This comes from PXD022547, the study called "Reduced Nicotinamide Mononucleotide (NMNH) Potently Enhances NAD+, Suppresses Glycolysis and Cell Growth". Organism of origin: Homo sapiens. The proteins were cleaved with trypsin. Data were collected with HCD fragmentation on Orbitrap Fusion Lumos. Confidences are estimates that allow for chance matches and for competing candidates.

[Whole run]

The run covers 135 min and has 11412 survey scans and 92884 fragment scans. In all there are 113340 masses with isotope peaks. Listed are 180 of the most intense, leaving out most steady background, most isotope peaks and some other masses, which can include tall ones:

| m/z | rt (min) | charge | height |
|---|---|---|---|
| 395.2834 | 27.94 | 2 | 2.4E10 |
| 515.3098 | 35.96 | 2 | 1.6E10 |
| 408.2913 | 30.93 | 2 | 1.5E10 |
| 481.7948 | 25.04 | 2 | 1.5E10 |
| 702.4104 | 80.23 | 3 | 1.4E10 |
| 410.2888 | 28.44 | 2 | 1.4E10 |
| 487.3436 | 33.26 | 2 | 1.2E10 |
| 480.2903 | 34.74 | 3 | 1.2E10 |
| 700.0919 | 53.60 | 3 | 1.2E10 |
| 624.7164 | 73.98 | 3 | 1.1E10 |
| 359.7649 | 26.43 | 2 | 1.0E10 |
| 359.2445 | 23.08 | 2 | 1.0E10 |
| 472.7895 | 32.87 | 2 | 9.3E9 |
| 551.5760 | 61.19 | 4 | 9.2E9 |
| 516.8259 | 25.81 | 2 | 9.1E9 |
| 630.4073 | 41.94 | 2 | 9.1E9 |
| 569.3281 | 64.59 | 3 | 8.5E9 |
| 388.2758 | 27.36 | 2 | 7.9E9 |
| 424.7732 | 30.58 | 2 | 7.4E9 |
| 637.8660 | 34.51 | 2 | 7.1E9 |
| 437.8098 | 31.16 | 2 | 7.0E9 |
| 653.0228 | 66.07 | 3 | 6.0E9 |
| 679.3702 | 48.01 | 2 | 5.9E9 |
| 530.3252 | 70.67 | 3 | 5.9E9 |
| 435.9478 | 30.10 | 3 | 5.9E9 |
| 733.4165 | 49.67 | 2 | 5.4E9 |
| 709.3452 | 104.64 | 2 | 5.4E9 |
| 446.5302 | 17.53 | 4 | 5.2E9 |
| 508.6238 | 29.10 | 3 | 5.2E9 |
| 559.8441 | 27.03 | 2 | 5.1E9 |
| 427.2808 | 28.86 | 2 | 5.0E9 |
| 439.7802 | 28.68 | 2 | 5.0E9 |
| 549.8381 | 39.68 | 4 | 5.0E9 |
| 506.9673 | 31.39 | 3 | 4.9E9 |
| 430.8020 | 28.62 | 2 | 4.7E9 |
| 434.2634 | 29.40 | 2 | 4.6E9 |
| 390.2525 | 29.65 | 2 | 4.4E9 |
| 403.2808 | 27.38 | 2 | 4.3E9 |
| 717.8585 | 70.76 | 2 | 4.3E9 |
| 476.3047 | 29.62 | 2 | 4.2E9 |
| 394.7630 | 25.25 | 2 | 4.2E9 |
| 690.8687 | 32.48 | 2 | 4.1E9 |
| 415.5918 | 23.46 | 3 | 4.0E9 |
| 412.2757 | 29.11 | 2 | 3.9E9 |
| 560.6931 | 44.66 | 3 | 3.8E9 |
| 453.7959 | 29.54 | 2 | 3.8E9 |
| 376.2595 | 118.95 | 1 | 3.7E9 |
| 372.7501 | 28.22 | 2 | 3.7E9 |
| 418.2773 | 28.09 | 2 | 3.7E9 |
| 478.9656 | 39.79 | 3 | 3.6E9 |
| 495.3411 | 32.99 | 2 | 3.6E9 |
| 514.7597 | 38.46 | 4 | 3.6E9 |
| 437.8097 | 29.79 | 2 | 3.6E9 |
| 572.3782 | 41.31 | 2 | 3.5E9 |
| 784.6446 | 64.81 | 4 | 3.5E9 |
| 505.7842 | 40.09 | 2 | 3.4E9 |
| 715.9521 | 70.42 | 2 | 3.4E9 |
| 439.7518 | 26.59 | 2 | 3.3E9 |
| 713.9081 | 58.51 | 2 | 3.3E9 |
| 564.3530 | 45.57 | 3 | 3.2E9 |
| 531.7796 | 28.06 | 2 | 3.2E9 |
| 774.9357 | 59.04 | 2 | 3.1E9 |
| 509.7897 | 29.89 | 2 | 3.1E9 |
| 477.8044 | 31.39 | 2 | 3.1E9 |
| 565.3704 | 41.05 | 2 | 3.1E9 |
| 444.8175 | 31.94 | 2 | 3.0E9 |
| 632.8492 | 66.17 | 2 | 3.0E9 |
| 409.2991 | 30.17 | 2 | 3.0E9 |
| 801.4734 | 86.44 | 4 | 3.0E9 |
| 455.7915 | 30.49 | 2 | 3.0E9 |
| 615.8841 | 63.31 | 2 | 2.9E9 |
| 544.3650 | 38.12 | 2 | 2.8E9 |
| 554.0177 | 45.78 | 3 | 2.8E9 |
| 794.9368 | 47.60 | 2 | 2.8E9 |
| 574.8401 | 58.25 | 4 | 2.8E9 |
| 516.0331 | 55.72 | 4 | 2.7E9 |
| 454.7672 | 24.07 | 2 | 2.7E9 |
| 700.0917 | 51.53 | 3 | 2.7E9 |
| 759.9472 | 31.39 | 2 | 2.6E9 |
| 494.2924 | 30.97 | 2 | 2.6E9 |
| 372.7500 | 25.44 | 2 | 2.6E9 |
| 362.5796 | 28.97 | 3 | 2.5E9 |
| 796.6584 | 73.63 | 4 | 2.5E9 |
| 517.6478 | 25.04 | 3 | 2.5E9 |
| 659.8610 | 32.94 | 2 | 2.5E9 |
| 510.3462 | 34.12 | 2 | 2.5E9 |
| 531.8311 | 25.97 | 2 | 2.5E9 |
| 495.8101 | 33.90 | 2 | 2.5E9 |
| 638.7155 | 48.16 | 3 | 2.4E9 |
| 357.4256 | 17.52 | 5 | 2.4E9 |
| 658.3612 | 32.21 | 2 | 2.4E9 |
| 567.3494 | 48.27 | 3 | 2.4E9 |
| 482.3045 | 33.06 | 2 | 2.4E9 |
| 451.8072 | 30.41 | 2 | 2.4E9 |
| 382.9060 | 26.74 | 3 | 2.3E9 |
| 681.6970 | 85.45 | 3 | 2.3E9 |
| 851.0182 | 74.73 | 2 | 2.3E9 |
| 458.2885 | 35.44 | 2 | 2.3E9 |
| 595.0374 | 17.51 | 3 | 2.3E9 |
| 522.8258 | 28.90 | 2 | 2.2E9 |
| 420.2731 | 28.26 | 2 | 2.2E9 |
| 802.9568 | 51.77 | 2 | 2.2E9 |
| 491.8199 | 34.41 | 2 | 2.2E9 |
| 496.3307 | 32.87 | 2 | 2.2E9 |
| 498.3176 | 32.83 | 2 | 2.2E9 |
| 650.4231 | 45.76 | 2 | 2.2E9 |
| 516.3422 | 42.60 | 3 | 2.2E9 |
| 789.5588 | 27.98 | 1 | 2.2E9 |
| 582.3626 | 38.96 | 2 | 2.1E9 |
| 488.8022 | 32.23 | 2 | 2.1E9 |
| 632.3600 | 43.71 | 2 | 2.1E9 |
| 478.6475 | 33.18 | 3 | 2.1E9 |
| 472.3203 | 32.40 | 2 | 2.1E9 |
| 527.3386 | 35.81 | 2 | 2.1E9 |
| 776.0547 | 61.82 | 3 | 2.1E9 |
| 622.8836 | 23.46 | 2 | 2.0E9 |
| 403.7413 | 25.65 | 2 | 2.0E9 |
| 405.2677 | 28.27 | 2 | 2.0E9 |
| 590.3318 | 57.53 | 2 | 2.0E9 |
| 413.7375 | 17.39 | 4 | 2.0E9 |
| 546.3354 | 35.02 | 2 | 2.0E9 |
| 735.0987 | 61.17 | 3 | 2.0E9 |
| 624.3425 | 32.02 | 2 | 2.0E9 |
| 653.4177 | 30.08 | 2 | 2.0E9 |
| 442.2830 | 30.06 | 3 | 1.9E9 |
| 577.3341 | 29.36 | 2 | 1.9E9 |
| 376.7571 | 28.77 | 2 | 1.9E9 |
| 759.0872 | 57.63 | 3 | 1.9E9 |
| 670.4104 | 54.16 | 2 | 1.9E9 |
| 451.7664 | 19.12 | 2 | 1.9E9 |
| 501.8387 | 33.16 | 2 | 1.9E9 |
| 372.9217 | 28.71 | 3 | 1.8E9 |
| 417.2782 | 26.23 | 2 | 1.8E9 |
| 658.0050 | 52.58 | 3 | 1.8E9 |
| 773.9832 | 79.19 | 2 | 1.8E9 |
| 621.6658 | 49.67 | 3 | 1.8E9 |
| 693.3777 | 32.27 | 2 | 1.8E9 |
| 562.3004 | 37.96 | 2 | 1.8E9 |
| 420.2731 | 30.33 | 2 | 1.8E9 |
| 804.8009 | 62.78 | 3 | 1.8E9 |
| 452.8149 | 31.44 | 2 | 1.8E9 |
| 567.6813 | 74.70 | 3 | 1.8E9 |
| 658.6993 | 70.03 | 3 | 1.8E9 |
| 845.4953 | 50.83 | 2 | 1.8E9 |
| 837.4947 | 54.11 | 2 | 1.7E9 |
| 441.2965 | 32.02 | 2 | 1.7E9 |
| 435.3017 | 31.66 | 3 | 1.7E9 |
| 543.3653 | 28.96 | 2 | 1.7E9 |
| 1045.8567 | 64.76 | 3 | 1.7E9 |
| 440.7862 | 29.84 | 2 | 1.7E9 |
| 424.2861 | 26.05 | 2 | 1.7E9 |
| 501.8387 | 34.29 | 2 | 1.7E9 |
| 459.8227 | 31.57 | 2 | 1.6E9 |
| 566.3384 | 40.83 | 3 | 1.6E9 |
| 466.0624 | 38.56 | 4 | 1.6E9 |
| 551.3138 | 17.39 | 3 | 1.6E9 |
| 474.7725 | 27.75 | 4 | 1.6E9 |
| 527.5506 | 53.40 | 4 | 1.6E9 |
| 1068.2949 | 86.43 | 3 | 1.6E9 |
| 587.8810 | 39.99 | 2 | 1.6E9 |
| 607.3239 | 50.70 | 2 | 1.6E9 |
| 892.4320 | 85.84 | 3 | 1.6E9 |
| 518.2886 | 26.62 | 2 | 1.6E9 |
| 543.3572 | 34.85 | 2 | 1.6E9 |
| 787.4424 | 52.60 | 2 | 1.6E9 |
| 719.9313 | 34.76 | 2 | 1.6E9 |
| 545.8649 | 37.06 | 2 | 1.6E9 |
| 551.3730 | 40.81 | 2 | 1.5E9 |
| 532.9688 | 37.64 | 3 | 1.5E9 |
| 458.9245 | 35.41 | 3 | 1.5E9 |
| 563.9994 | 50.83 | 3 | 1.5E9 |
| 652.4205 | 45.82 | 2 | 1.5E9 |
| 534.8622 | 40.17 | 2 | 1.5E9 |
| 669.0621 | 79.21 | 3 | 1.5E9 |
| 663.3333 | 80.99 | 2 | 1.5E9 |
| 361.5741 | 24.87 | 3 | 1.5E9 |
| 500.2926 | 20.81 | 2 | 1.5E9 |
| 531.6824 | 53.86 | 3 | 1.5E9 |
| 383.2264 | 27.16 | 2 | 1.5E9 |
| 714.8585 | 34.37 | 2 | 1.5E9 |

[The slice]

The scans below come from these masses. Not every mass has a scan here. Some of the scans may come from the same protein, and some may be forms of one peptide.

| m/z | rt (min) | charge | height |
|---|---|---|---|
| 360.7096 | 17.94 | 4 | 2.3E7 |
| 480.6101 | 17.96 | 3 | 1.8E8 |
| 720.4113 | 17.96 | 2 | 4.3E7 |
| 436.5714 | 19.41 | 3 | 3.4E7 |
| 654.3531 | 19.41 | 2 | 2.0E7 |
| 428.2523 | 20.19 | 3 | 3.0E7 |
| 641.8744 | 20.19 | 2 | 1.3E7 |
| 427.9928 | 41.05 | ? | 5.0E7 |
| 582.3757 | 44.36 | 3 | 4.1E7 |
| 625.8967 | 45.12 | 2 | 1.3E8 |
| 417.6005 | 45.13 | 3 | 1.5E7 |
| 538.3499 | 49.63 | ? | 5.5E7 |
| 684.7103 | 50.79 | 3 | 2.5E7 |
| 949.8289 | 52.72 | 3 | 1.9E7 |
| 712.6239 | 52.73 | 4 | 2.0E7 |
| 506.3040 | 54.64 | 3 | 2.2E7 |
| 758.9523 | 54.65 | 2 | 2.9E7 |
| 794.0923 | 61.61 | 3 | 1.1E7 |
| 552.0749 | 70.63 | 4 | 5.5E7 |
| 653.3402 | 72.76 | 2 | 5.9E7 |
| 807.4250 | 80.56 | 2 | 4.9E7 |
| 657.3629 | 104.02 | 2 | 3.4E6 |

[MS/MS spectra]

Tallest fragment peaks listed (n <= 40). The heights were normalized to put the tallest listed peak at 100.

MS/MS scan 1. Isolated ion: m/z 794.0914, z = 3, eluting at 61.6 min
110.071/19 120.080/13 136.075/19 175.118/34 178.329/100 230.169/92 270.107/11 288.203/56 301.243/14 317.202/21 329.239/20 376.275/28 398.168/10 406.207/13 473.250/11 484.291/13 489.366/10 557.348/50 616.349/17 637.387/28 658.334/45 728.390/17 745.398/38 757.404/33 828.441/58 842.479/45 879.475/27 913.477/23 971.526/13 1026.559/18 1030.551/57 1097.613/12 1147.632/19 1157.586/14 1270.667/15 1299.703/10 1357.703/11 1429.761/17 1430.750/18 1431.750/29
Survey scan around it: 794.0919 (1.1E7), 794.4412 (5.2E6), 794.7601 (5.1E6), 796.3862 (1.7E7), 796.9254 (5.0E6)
Top hit: (+229.16)-QGQDVAPPPNPGDQIFNK(+229.16)
Chance of being right: 85%
Source protein: Microtubule-associated protein RP/EB family member 3 (MAPRE3, Q9UPY8)
Ions assigned: 120.080 (imm. F); 230.169 (cleaved tag); 270.107 (int PGD); 376.275 (y1); 398.168 (int PGDQ); 406.207 (int PPPN); 637.387 (y3); 658.334 (b4); 728.390 (y11^2+); 757.404 (b5); 828.441 (b6); 1147.632 (y8)

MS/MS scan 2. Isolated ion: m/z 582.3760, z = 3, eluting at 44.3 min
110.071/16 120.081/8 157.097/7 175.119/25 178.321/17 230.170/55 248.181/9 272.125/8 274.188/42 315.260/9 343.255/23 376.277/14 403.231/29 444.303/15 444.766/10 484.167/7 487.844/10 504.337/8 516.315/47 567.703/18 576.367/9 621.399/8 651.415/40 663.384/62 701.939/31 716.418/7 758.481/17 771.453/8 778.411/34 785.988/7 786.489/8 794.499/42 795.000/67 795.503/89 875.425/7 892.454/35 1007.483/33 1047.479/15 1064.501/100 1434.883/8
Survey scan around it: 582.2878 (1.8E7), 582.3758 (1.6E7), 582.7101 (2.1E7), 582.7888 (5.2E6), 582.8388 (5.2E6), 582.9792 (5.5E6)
Top hit: (+229.16)-LTPTELK(+229.16)QK(+229.16)
Chance of being right: 99%
Source protein: Bifunctional 3'-phosphoadenosine 5'-phosphosulfate synthase 1 (PAPSS1, O43252)
Ions assigned: 230.170 (cleaved tag); 315.260 (a1); 343.255 (b1); 376.277 (y1); 444.303 (b2); 487.844 (y4^2+); 504.337 (y2); 621.399 (b7^2+); 651.415 (y7^2+); 701.939 (y8^2+); 771.453 (b5)

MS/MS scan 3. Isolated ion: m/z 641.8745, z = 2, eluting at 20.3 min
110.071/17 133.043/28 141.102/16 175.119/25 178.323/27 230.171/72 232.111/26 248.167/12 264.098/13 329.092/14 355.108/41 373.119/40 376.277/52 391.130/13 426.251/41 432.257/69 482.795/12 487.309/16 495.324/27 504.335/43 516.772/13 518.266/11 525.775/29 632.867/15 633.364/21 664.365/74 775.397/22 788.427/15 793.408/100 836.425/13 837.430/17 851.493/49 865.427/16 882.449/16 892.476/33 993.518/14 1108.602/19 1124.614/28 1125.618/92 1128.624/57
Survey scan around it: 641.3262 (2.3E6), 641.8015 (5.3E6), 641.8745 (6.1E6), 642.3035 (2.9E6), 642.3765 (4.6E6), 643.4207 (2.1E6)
Top hit: K(+229.16)HLQDLSGR
Chance of being right: 30%
Alternatives: (+229.16)-KHLQDLSGR [15%]
Source protein: Alpha-2-macroglobulin receptor-associated protein (LRPAP1, P30533), if the peptide is right
Ions assigned for the first candidate: 110.071 (imm. H); 175.119 (y1); 230.171 (cleaved tag); 426.251 (b5^2+); 432.257 (y4); 482.795 (b6^2+); 495.324 (b2); 632.867 (prec-18^2+); 633.364 (prec-17^2+); 788.427 (y7); 851.493 (b5)

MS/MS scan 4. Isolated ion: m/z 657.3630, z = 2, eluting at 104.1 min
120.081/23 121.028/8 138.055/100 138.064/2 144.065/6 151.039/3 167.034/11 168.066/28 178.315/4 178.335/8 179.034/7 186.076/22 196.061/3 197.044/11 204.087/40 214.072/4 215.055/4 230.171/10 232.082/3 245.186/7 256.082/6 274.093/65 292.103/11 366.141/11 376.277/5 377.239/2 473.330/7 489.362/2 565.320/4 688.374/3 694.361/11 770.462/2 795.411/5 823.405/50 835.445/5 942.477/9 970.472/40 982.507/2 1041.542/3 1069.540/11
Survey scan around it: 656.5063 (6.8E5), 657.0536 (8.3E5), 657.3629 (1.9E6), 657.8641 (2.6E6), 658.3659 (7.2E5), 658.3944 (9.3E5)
Top hit: (+229.16)-FSTEEFVLL
Chance of being right: 99%
Source protein: Cysteine protease ATG4C (ATG4C, Q96DT6)
Ions assigned: 120.081 (imm. F); 230.171 (cleaved tag); 245.186 (y2); 377.239 (b1); 565.320 (b3); 694.361 (b4); 795.411 (a5); 823.405 (b5); 942.477 (a6); 970.472 (b6); 1041.542 (a7); 1069.540 (b7)

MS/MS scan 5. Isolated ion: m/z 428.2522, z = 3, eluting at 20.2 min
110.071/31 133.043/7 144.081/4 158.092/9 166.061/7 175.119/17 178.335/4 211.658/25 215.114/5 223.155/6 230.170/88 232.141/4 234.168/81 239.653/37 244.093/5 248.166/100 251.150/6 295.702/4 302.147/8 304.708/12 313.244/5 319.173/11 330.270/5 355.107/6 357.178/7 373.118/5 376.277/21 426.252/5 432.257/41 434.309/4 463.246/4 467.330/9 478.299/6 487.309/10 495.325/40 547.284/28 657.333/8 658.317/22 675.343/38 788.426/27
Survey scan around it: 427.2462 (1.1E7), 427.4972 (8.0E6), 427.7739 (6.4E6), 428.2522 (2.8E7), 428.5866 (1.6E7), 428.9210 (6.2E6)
Top hit: (+229.16)-KHLQDLSGR
Chance of being right: 50%
Alternatives: K(+229.16)HLQDLSGR [50%]
Source protein: Alpha-2-macroglobulin receptor-associated protein (LRPAP1, P30533)
Ions assigned for the first candidate: 110.071 (imm. H); 158.092 (y1-17); 175.119 (y1); 215.114 (y2-17); 223.155 (int HL-28); 230.170 (cleaved tag); 232.141 (y2); 239.653 (b2-17^2+); 244.093 (int QD); 248.166 (b2^2+); 251.150 (int HL); 295.702 (b3-18^2+); 302.147 (y3-17); 304.708 (b3^2+); 319.173 (y3); 330.270 (a1); 357.178 (int LQD); 426.252 (b5^2+); 432.257 (y4); 463.246 (y8^2+); 467.330 (a2); 478.299 (b2-17); 495.325 (b2); 547.284 (y5); 657.333 (y6-18); 658.317 (y6-17); 675.343 (y6); 788.426 (y7)

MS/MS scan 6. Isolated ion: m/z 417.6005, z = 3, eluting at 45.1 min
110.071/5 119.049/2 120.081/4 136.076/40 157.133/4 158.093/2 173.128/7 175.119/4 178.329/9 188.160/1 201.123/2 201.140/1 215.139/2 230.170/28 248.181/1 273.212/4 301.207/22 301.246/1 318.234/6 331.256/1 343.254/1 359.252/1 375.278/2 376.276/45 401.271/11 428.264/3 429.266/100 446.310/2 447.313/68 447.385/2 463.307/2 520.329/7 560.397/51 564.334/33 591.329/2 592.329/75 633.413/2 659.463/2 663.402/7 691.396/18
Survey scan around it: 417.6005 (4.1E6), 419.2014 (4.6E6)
Top hit: (+229.16)-AQYVLAK(+229.16)
Chance of being right: 99%
Source protein: THUMP domain-containing protein 1 (THUMPD1, Q9NXG2)
Ions assigned: 136.076 (imm. Y); 230.170 (cleaved tag); 273.212 (a1); 301.207 (b1); 359.252 (y1-17); 376.276 (y1); 401.271 (a2); 429.266 (b2); 447.313 (y2); 560.397 (y3); 564.334 (a3); 592.329 (b3); 659.463 (y4); 663.402 (a4); 691.396 (b4)

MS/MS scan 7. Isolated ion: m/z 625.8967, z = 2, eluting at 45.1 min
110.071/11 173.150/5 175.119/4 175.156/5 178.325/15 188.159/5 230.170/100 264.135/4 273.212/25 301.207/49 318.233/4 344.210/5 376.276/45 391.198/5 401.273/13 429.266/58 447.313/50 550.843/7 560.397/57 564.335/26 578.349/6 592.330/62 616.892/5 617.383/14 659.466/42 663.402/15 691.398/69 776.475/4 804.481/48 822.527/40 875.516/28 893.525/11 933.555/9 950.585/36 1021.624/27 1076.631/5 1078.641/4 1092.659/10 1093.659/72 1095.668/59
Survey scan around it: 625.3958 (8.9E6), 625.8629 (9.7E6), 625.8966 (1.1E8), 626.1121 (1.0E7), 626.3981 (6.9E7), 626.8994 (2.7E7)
The same neutral mass as scan 6, in a different charge state and at about the same time. The peaks in common include that scan's b1, b2, b3, b4, y1, y2, y3 and y4.
Top hit: (+229.16)-AQYVLAK(+229.16)
Chance of being right: 99%
Source protein: THUMP domain-containing protein 1 (THUMPD1, Q9NXG2)
Ions assigned: 230.170 (cleaved tag); 273.212 (a1); 301.207 (b1); 376.276 (y1); 391.198 (int QYV); 401.273 (a2); 429.266 (b2); 447.313 (y2); 560.397 (y3); 564.335 (a3); 592.330 (b3); 616.892 (prec-18^2+); 617.383 (prec-17^2+); 659.466 (y4); 663.402 (a4); 691.398 (b4); 804.481 (b5); 822.527 (y5); 875.516 (b6); 933.555 (y6-17); 950.585 (y6)

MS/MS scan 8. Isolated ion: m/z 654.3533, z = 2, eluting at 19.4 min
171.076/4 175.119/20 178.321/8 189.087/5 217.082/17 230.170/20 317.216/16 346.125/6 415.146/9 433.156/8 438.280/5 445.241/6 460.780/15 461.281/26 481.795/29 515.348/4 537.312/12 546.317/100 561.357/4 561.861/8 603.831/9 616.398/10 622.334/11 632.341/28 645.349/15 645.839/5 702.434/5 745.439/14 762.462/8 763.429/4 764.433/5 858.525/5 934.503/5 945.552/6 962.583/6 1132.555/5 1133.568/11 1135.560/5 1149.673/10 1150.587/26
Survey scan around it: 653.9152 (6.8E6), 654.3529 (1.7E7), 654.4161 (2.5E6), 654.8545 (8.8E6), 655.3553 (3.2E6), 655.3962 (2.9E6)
Top hit: TDESIETK(+229.16)R
Chance of being right: 99%
Source protein: Succinate dehydrogenase assembly factor 2, mitochondrial (SDHAF2, Q9NX18)
Ions assigned: 175.119 (y1); 189.087 (a2); 217.082 (b2); 230.170 (cleaved tag); 346.125 (b3); 415.146 (b4-18); 433.156 (b4); 438.280 (y5^2+); 481.795 (y6^2+); 515.348 (y2-17); 537.312 (y7-18^2+); 546.317 (y7^2+); 603.831 (y8^2+); 616.398 (y3-17); 645.349 (prec-18^2+); 645.839 (prec-17^2+); 745.439 (y4-17); 762.462 (y4); 858.525 (y5-17); 945.552 (y6-17); 962.583 (y6)

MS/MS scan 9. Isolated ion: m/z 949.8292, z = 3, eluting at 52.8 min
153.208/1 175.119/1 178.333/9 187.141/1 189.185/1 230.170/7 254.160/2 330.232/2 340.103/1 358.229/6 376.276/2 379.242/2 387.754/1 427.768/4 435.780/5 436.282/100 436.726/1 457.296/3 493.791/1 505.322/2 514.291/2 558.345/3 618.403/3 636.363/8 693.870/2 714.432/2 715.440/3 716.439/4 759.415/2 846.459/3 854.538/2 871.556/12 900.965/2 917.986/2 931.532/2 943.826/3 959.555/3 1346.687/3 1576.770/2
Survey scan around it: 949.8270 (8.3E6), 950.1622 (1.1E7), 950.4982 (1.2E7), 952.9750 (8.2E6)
Top hit: (+229.16)-QVTSNSLSGTQEDGLDDPRLEK(+229.16)
Chance of being right: 99%
Source protein: Alpha-2-macroglobulin receptor-associated protein (LRPAP1, P30533)
Ions assigned: 230.170 (cleaved tag); 254.160 (int PR); 330.232 (a1); 358.229 (b1); 376.276 (y1); 379.242 (y4-17^2+); 387.754 (y4^2+); 427.768 (y5-17^2+); 436.282 (y5^2+); 457.296 (b2); 493.791 (y6^2+); 505.322 (y2); 558.345 (b3); 618.403 (y3); 636.363 (y9^2+); 693.870 (y10^2+); 759.415 (b5); 846.459 (b6); 854.538 (y5-17); 871.556 (y5); 943.826 (prec-18^3+); 1576.770 (b13)

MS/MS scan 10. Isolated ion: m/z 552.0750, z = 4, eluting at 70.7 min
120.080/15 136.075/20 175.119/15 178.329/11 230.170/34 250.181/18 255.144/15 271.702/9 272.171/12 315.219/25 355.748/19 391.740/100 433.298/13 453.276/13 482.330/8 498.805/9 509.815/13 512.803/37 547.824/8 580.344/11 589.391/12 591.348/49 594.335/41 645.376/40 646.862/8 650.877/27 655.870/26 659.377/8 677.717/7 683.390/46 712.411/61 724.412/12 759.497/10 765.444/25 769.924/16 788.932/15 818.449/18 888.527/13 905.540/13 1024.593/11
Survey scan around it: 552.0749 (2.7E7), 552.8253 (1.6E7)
Top hit: (+229.16)-LRAPDLEYLFEK(+229.16)PR
Chance of being right: 99%
Source protein: Succinate dehydrogenase assembly factor 2, mitochondrial (SDHAF2, Q9NX18)
Ions assigned: 120.080 (imm. F); 136.075 (imm. Y); 175.119 (y1); 230.170 (cleaved tag); 250.181 (b2^2+); 255.144 (y2-17); 272.171 (y2); 315.219 (y3^2+); 391.740 (b5^2+); 453.276 (y5^2+); 482.330 (b2-17); 509.815 (y6^2+); 512.803 (b7^2+); 547.824 (prec-17^4+); 591.348 (y7^2+); 594.335 (b8^2+); 645.376 (b12^3+); 646.862 (y8-18^2+); 650.877 (b9^2+); 655.870 (y8^2+); 712.411 (y9^2+); 724.412 (b10^2+); 765.444 (b5-17); 769.924 (y10^2+); 788.932 (b11^2+); 818.449 (y11^2+); 905.540 (y5); 1024.593 (b7)

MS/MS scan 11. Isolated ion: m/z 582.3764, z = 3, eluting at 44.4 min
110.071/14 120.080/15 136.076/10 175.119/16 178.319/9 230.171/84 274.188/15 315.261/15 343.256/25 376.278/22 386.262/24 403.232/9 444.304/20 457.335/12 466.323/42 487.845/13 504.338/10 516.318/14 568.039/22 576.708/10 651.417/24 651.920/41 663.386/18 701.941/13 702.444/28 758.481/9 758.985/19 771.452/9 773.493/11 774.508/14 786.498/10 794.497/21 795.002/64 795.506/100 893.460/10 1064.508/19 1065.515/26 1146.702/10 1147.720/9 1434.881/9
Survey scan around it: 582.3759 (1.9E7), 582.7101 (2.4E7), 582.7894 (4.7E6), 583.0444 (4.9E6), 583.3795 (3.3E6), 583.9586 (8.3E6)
The same precursor as scan 2 and at about the same time. The peaks in common include scan 2's b1, b2, b5, y1, y2, y4^2+, y7^2+ and y8^2+.
Top hit: (+229.16)-LTPTELK(+229.16)QK(+229.16)
Chance of being right: 99%
Source protein: Bifunctional 3'-phosphoadenosine 5'-phosphosulfate synthase 1 (PAPSS1, O43252)
Ions assigned: 230.171 (cleaved tag); 315.261 (a1); 343.256 (b1); 376.278 (y1); 444.304 (b2); 487.845 (y4^2+); 504.338 (y2); 576.708 (prec-17^3+); 651.417 (y7^2+); 701.941 (y8^2+); 771.452 (b5)

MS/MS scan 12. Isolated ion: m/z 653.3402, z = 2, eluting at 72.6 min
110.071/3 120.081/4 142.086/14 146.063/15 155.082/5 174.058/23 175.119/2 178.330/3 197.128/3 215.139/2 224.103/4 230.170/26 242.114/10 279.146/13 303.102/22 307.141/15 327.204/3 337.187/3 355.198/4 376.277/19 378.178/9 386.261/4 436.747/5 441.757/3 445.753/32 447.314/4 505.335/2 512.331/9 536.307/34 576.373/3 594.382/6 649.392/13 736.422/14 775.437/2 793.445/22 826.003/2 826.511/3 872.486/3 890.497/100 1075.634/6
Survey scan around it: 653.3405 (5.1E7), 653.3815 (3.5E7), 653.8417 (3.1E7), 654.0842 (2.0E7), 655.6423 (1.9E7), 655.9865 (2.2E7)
Top hit: (+42.01)-MEIPGSLC(+57.02)K(+229.16)
Chance of being right: 99%
Source protein: Bifunctional 3'-phosphoadenosine 5'-phosphosulfate synthase 1 (PAPSS1, O43252)
Ions assigned: 146.063 (a1); 155.082 (int PG); 174.058 (b1); 224.103 (int PGS-18); 230.170 (cleaved tag); 242.114 (int PGS); 303.102 (b2); 355.198 (int IPGS); 376.277 (y1); 436.747 (y6-18^2+); 445.753 (y6^2+); 536.307 (y2); 649.392 (y3); 736.422 (y4); 775.437 (y5-18); 793.445 (y5); 872.486 (y6-18); 890.497 (y6)

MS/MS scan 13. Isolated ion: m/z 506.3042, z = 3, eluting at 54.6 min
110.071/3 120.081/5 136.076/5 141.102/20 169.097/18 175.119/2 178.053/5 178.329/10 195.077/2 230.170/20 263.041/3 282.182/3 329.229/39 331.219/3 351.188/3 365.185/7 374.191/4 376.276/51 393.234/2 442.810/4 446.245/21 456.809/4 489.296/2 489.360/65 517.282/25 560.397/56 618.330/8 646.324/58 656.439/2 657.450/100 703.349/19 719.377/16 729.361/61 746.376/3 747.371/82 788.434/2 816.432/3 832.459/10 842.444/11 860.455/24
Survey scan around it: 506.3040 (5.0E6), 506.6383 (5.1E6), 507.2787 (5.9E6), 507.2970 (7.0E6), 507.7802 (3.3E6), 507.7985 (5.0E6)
Top hit: (+229.16)-TDAETLPALK(+229.16)
Chance of being right: 99%
Source protein: Bifunctional 3'-phosphoadenosine 5'-phosphosulfate synthase 1 (PAPSS1, O43252)
Ions assigned: 141.102 (int PA-28); 169.097 (int PA); 230.170 (cleaved tag); 282.182 (int LPA); 329.229 (y4^2+); 331.219 (b1); 376.276 (y1); 446.245 (b2); 489.360 (y2); 517.282 (b3); 560.397 (y3); 618.330 (a4); 646.324 (b4); 657.450 (y4); 719.377 (a5); 729.361 (b5-18); 747.371 (b5); 832.459 (a6); 842.444 (b6-18); 860.455 (b6)

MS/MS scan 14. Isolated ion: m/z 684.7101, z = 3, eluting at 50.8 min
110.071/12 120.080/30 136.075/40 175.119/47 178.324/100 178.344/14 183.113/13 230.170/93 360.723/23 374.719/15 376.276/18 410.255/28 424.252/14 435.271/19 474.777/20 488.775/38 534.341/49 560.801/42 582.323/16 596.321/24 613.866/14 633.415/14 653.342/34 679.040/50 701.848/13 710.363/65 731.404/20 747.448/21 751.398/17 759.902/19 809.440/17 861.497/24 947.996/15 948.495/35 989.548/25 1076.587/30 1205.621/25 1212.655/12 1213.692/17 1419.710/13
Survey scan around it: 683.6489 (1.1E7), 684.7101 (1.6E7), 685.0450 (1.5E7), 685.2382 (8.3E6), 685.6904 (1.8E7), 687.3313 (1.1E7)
Top hit: (+229.16)-RFQSVESGANNVVFIR
Chance of being right: 99%
Source protein: THUMP domain-containing protein 1 (THUMPD1, Q9NXG2)
Ions assigned: 120.080 (imm. F); 175.119 (y1); 230.170 (cleaved tag); 374.719 (b4^2+); 424.252 (b5^2+); 435.271 (y3); 488.775 (b6^2+); 534.341 (y4); 560.801 (b8^2+); 596.321 (b9^2+); 633.415 (y5); 653.342 (b10^2+); 679.040 (prec-17^3+); 701.848 (b11-17^2+); 710.363 (b11^2+); 731.404 (b4-17); 747.448 (y6); 759.902 (b12^2+); 809.440 (b13^2+); 861.497 (y7); 989.548 (y9); 1076.587 (y10); 1205.621 (y11); 1419.710 (b11)

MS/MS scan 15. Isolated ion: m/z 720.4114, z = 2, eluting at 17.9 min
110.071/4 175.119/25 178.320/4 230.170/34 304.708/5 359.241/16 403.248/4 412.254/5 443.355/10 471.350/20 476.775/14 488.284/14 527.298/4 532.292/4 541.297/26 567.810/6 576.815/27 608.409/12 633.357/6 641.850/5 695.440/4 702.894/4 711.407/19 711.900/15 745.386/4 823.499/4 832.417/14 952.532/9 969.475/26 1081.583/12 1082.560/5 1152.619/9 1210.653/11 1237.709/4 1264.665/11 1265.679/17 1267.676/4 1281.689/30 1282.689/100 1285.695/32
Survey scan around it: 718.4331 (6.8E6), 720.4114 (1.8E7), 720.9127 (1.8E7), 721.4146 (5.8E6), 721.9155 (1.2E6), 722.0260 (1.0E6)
Top hit: (+229.16)-KIHSQEEALR
Chance of being right: 85%
Alternatives: K(+229.16)IHSQEEALR [15%]
Source protein: Pyridoxal kinase (PDXK, O00764)
Ions assigned for the first candidate: 110.071 (imm. H); 175.119 (y1); 230.170 (cleaved tag); 359.241 (y3); 403.248 (b5-18^2+); 412.254 (b5^2+); 443.355 (a2); 471.350 (b2); 476.775 (b6^2+); 488.284 (y4); 532.292 (b7-18^2+); 541.297 (b7^2+); 567.810 (b8-18^2+); 576.815 (b8^2+); 608.409 (b3); 633.357 (b9^2+); 695.440 (b4); 711.407 (prec-18^2+); 711.900 (prec-17^2+); 745.386 (y6); 823.499 (b5); 832.417 (y7); 969.475 (y8); 1081.583 (b7); 1082.560 (y9); 1152.619 (b8)

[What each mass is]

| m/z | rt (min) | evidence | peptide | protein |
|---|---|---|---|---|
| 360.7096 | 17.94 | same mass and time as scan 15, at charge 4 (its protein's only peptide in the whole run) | (+229.16)-KIHSQEEALR (site uncertain) | PDXK (rests on one peptide) |
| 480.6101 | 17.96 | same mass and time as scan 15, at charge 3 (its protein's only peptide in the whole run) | (+229.16)-KIHSQEEALR (site uncertain) | PDXK (rests on one peptide) |
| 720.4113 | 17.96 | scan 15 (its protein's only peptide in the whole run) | (+229.16)-KIHSQEEALR (site uncertain) | PDXK (rests on one peptide) |
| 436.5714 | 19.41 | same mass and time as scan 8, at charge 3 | TDESIETK(+229.16)R | SDHAF2 |
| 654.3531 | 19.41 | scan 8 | TDESIETK(+229.16)R | SDHAF2 |
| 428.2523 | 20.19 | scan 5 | (+229.16)-KHLQDLSGR (site uncertain) | LRPAP1 |
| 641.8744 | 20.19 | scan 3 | K(+229.16)HLQDLSGR (only a guess) | LRPAP1, if the peptide is right |
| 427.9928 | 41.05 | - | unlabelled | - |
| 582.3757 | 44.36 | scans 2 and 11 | (+229.16)-LTPTELK(+229.16)QK(+229.16) | PAPSS1 |
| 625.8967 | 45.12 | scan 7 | (+229.16)-AQYVLAK(+229.16) | THUMPD1 |
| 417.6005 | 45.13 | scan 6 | (+229.16)-AQYVLAK(+229.16) | THUMPD1 |
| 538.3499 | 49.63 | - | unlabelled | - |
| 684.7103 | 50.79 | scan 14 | (+229.16)-RFQSVESGANNVVFIR | THUMPD1 |
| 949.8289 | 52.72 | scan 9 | (+229.16)-QVTSNSLSGTQEDGLDDPRLEK(+229.16) | LRPAP1 |
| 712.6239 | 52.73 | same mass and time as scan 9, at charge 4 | (+229.16)-QVTSNSLSGTQEDGLDDPRLEK(+229.16) | LRPAP1 |
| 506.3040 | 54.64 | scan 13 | (+229.16)-TDAETLPALK(+229.16) | PAPSS1 |
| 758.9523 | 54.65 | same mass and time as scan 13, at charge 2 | (+229.16)-TDAETLPALK(+229.16) | PAPSS1 |
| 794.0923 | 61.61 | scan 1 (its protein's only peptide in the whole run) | (+229.16)-QGQDVAPPPNPGDQIFNK(+229.16) | MAPRE3 (rests on one peptide) |
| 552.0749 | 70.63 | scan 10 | (+229.16)-LRAPDLEYLFEK(+229.16)PR | SDHAF2 |
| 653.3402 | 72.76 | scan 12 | (+42.01)-MEIPGSLC(+57.02)K(+229.16) | PAPSS1 |
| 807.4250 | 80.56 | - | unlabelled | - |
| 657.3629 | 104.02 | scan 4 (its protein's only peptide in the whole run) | (+229.16)-FSTEEFVLL | ATG4C (rests on one peptide) |

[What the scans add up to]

- Scans 2, 11, 12 and 13: 3 peptides of Bifunctional 3'-phosphoadenosine 5'-phosphosulfate synthase 1 (PAPSS1, O43252). These scans cover residues 1-9, 249-258 and 398-406 of its 624 residues.
- Scans 5 and 9: 2 peptides of Alpha-2-macroglobulin receptor-associated protein (LRPAP1, P30533). These scans cover residues 132-153 and 340-348 of its 357 residues. Scan 3 may belong here too.
- Scans 6, 7 and 14: 2 peptides of THUMP domain-containing protein 1 (THUMPD1, Q9NXG2). These scans cover residues 20-26 and 116-131 of its 353 residues.
- Scans 8 and 10: 2 peptides of Succinate dehydrogenase assembly factor 2, mitochondrial (SDHAF2, Q9NX18). These scans cover residues 59-67 and 153-166 of its 166 residues.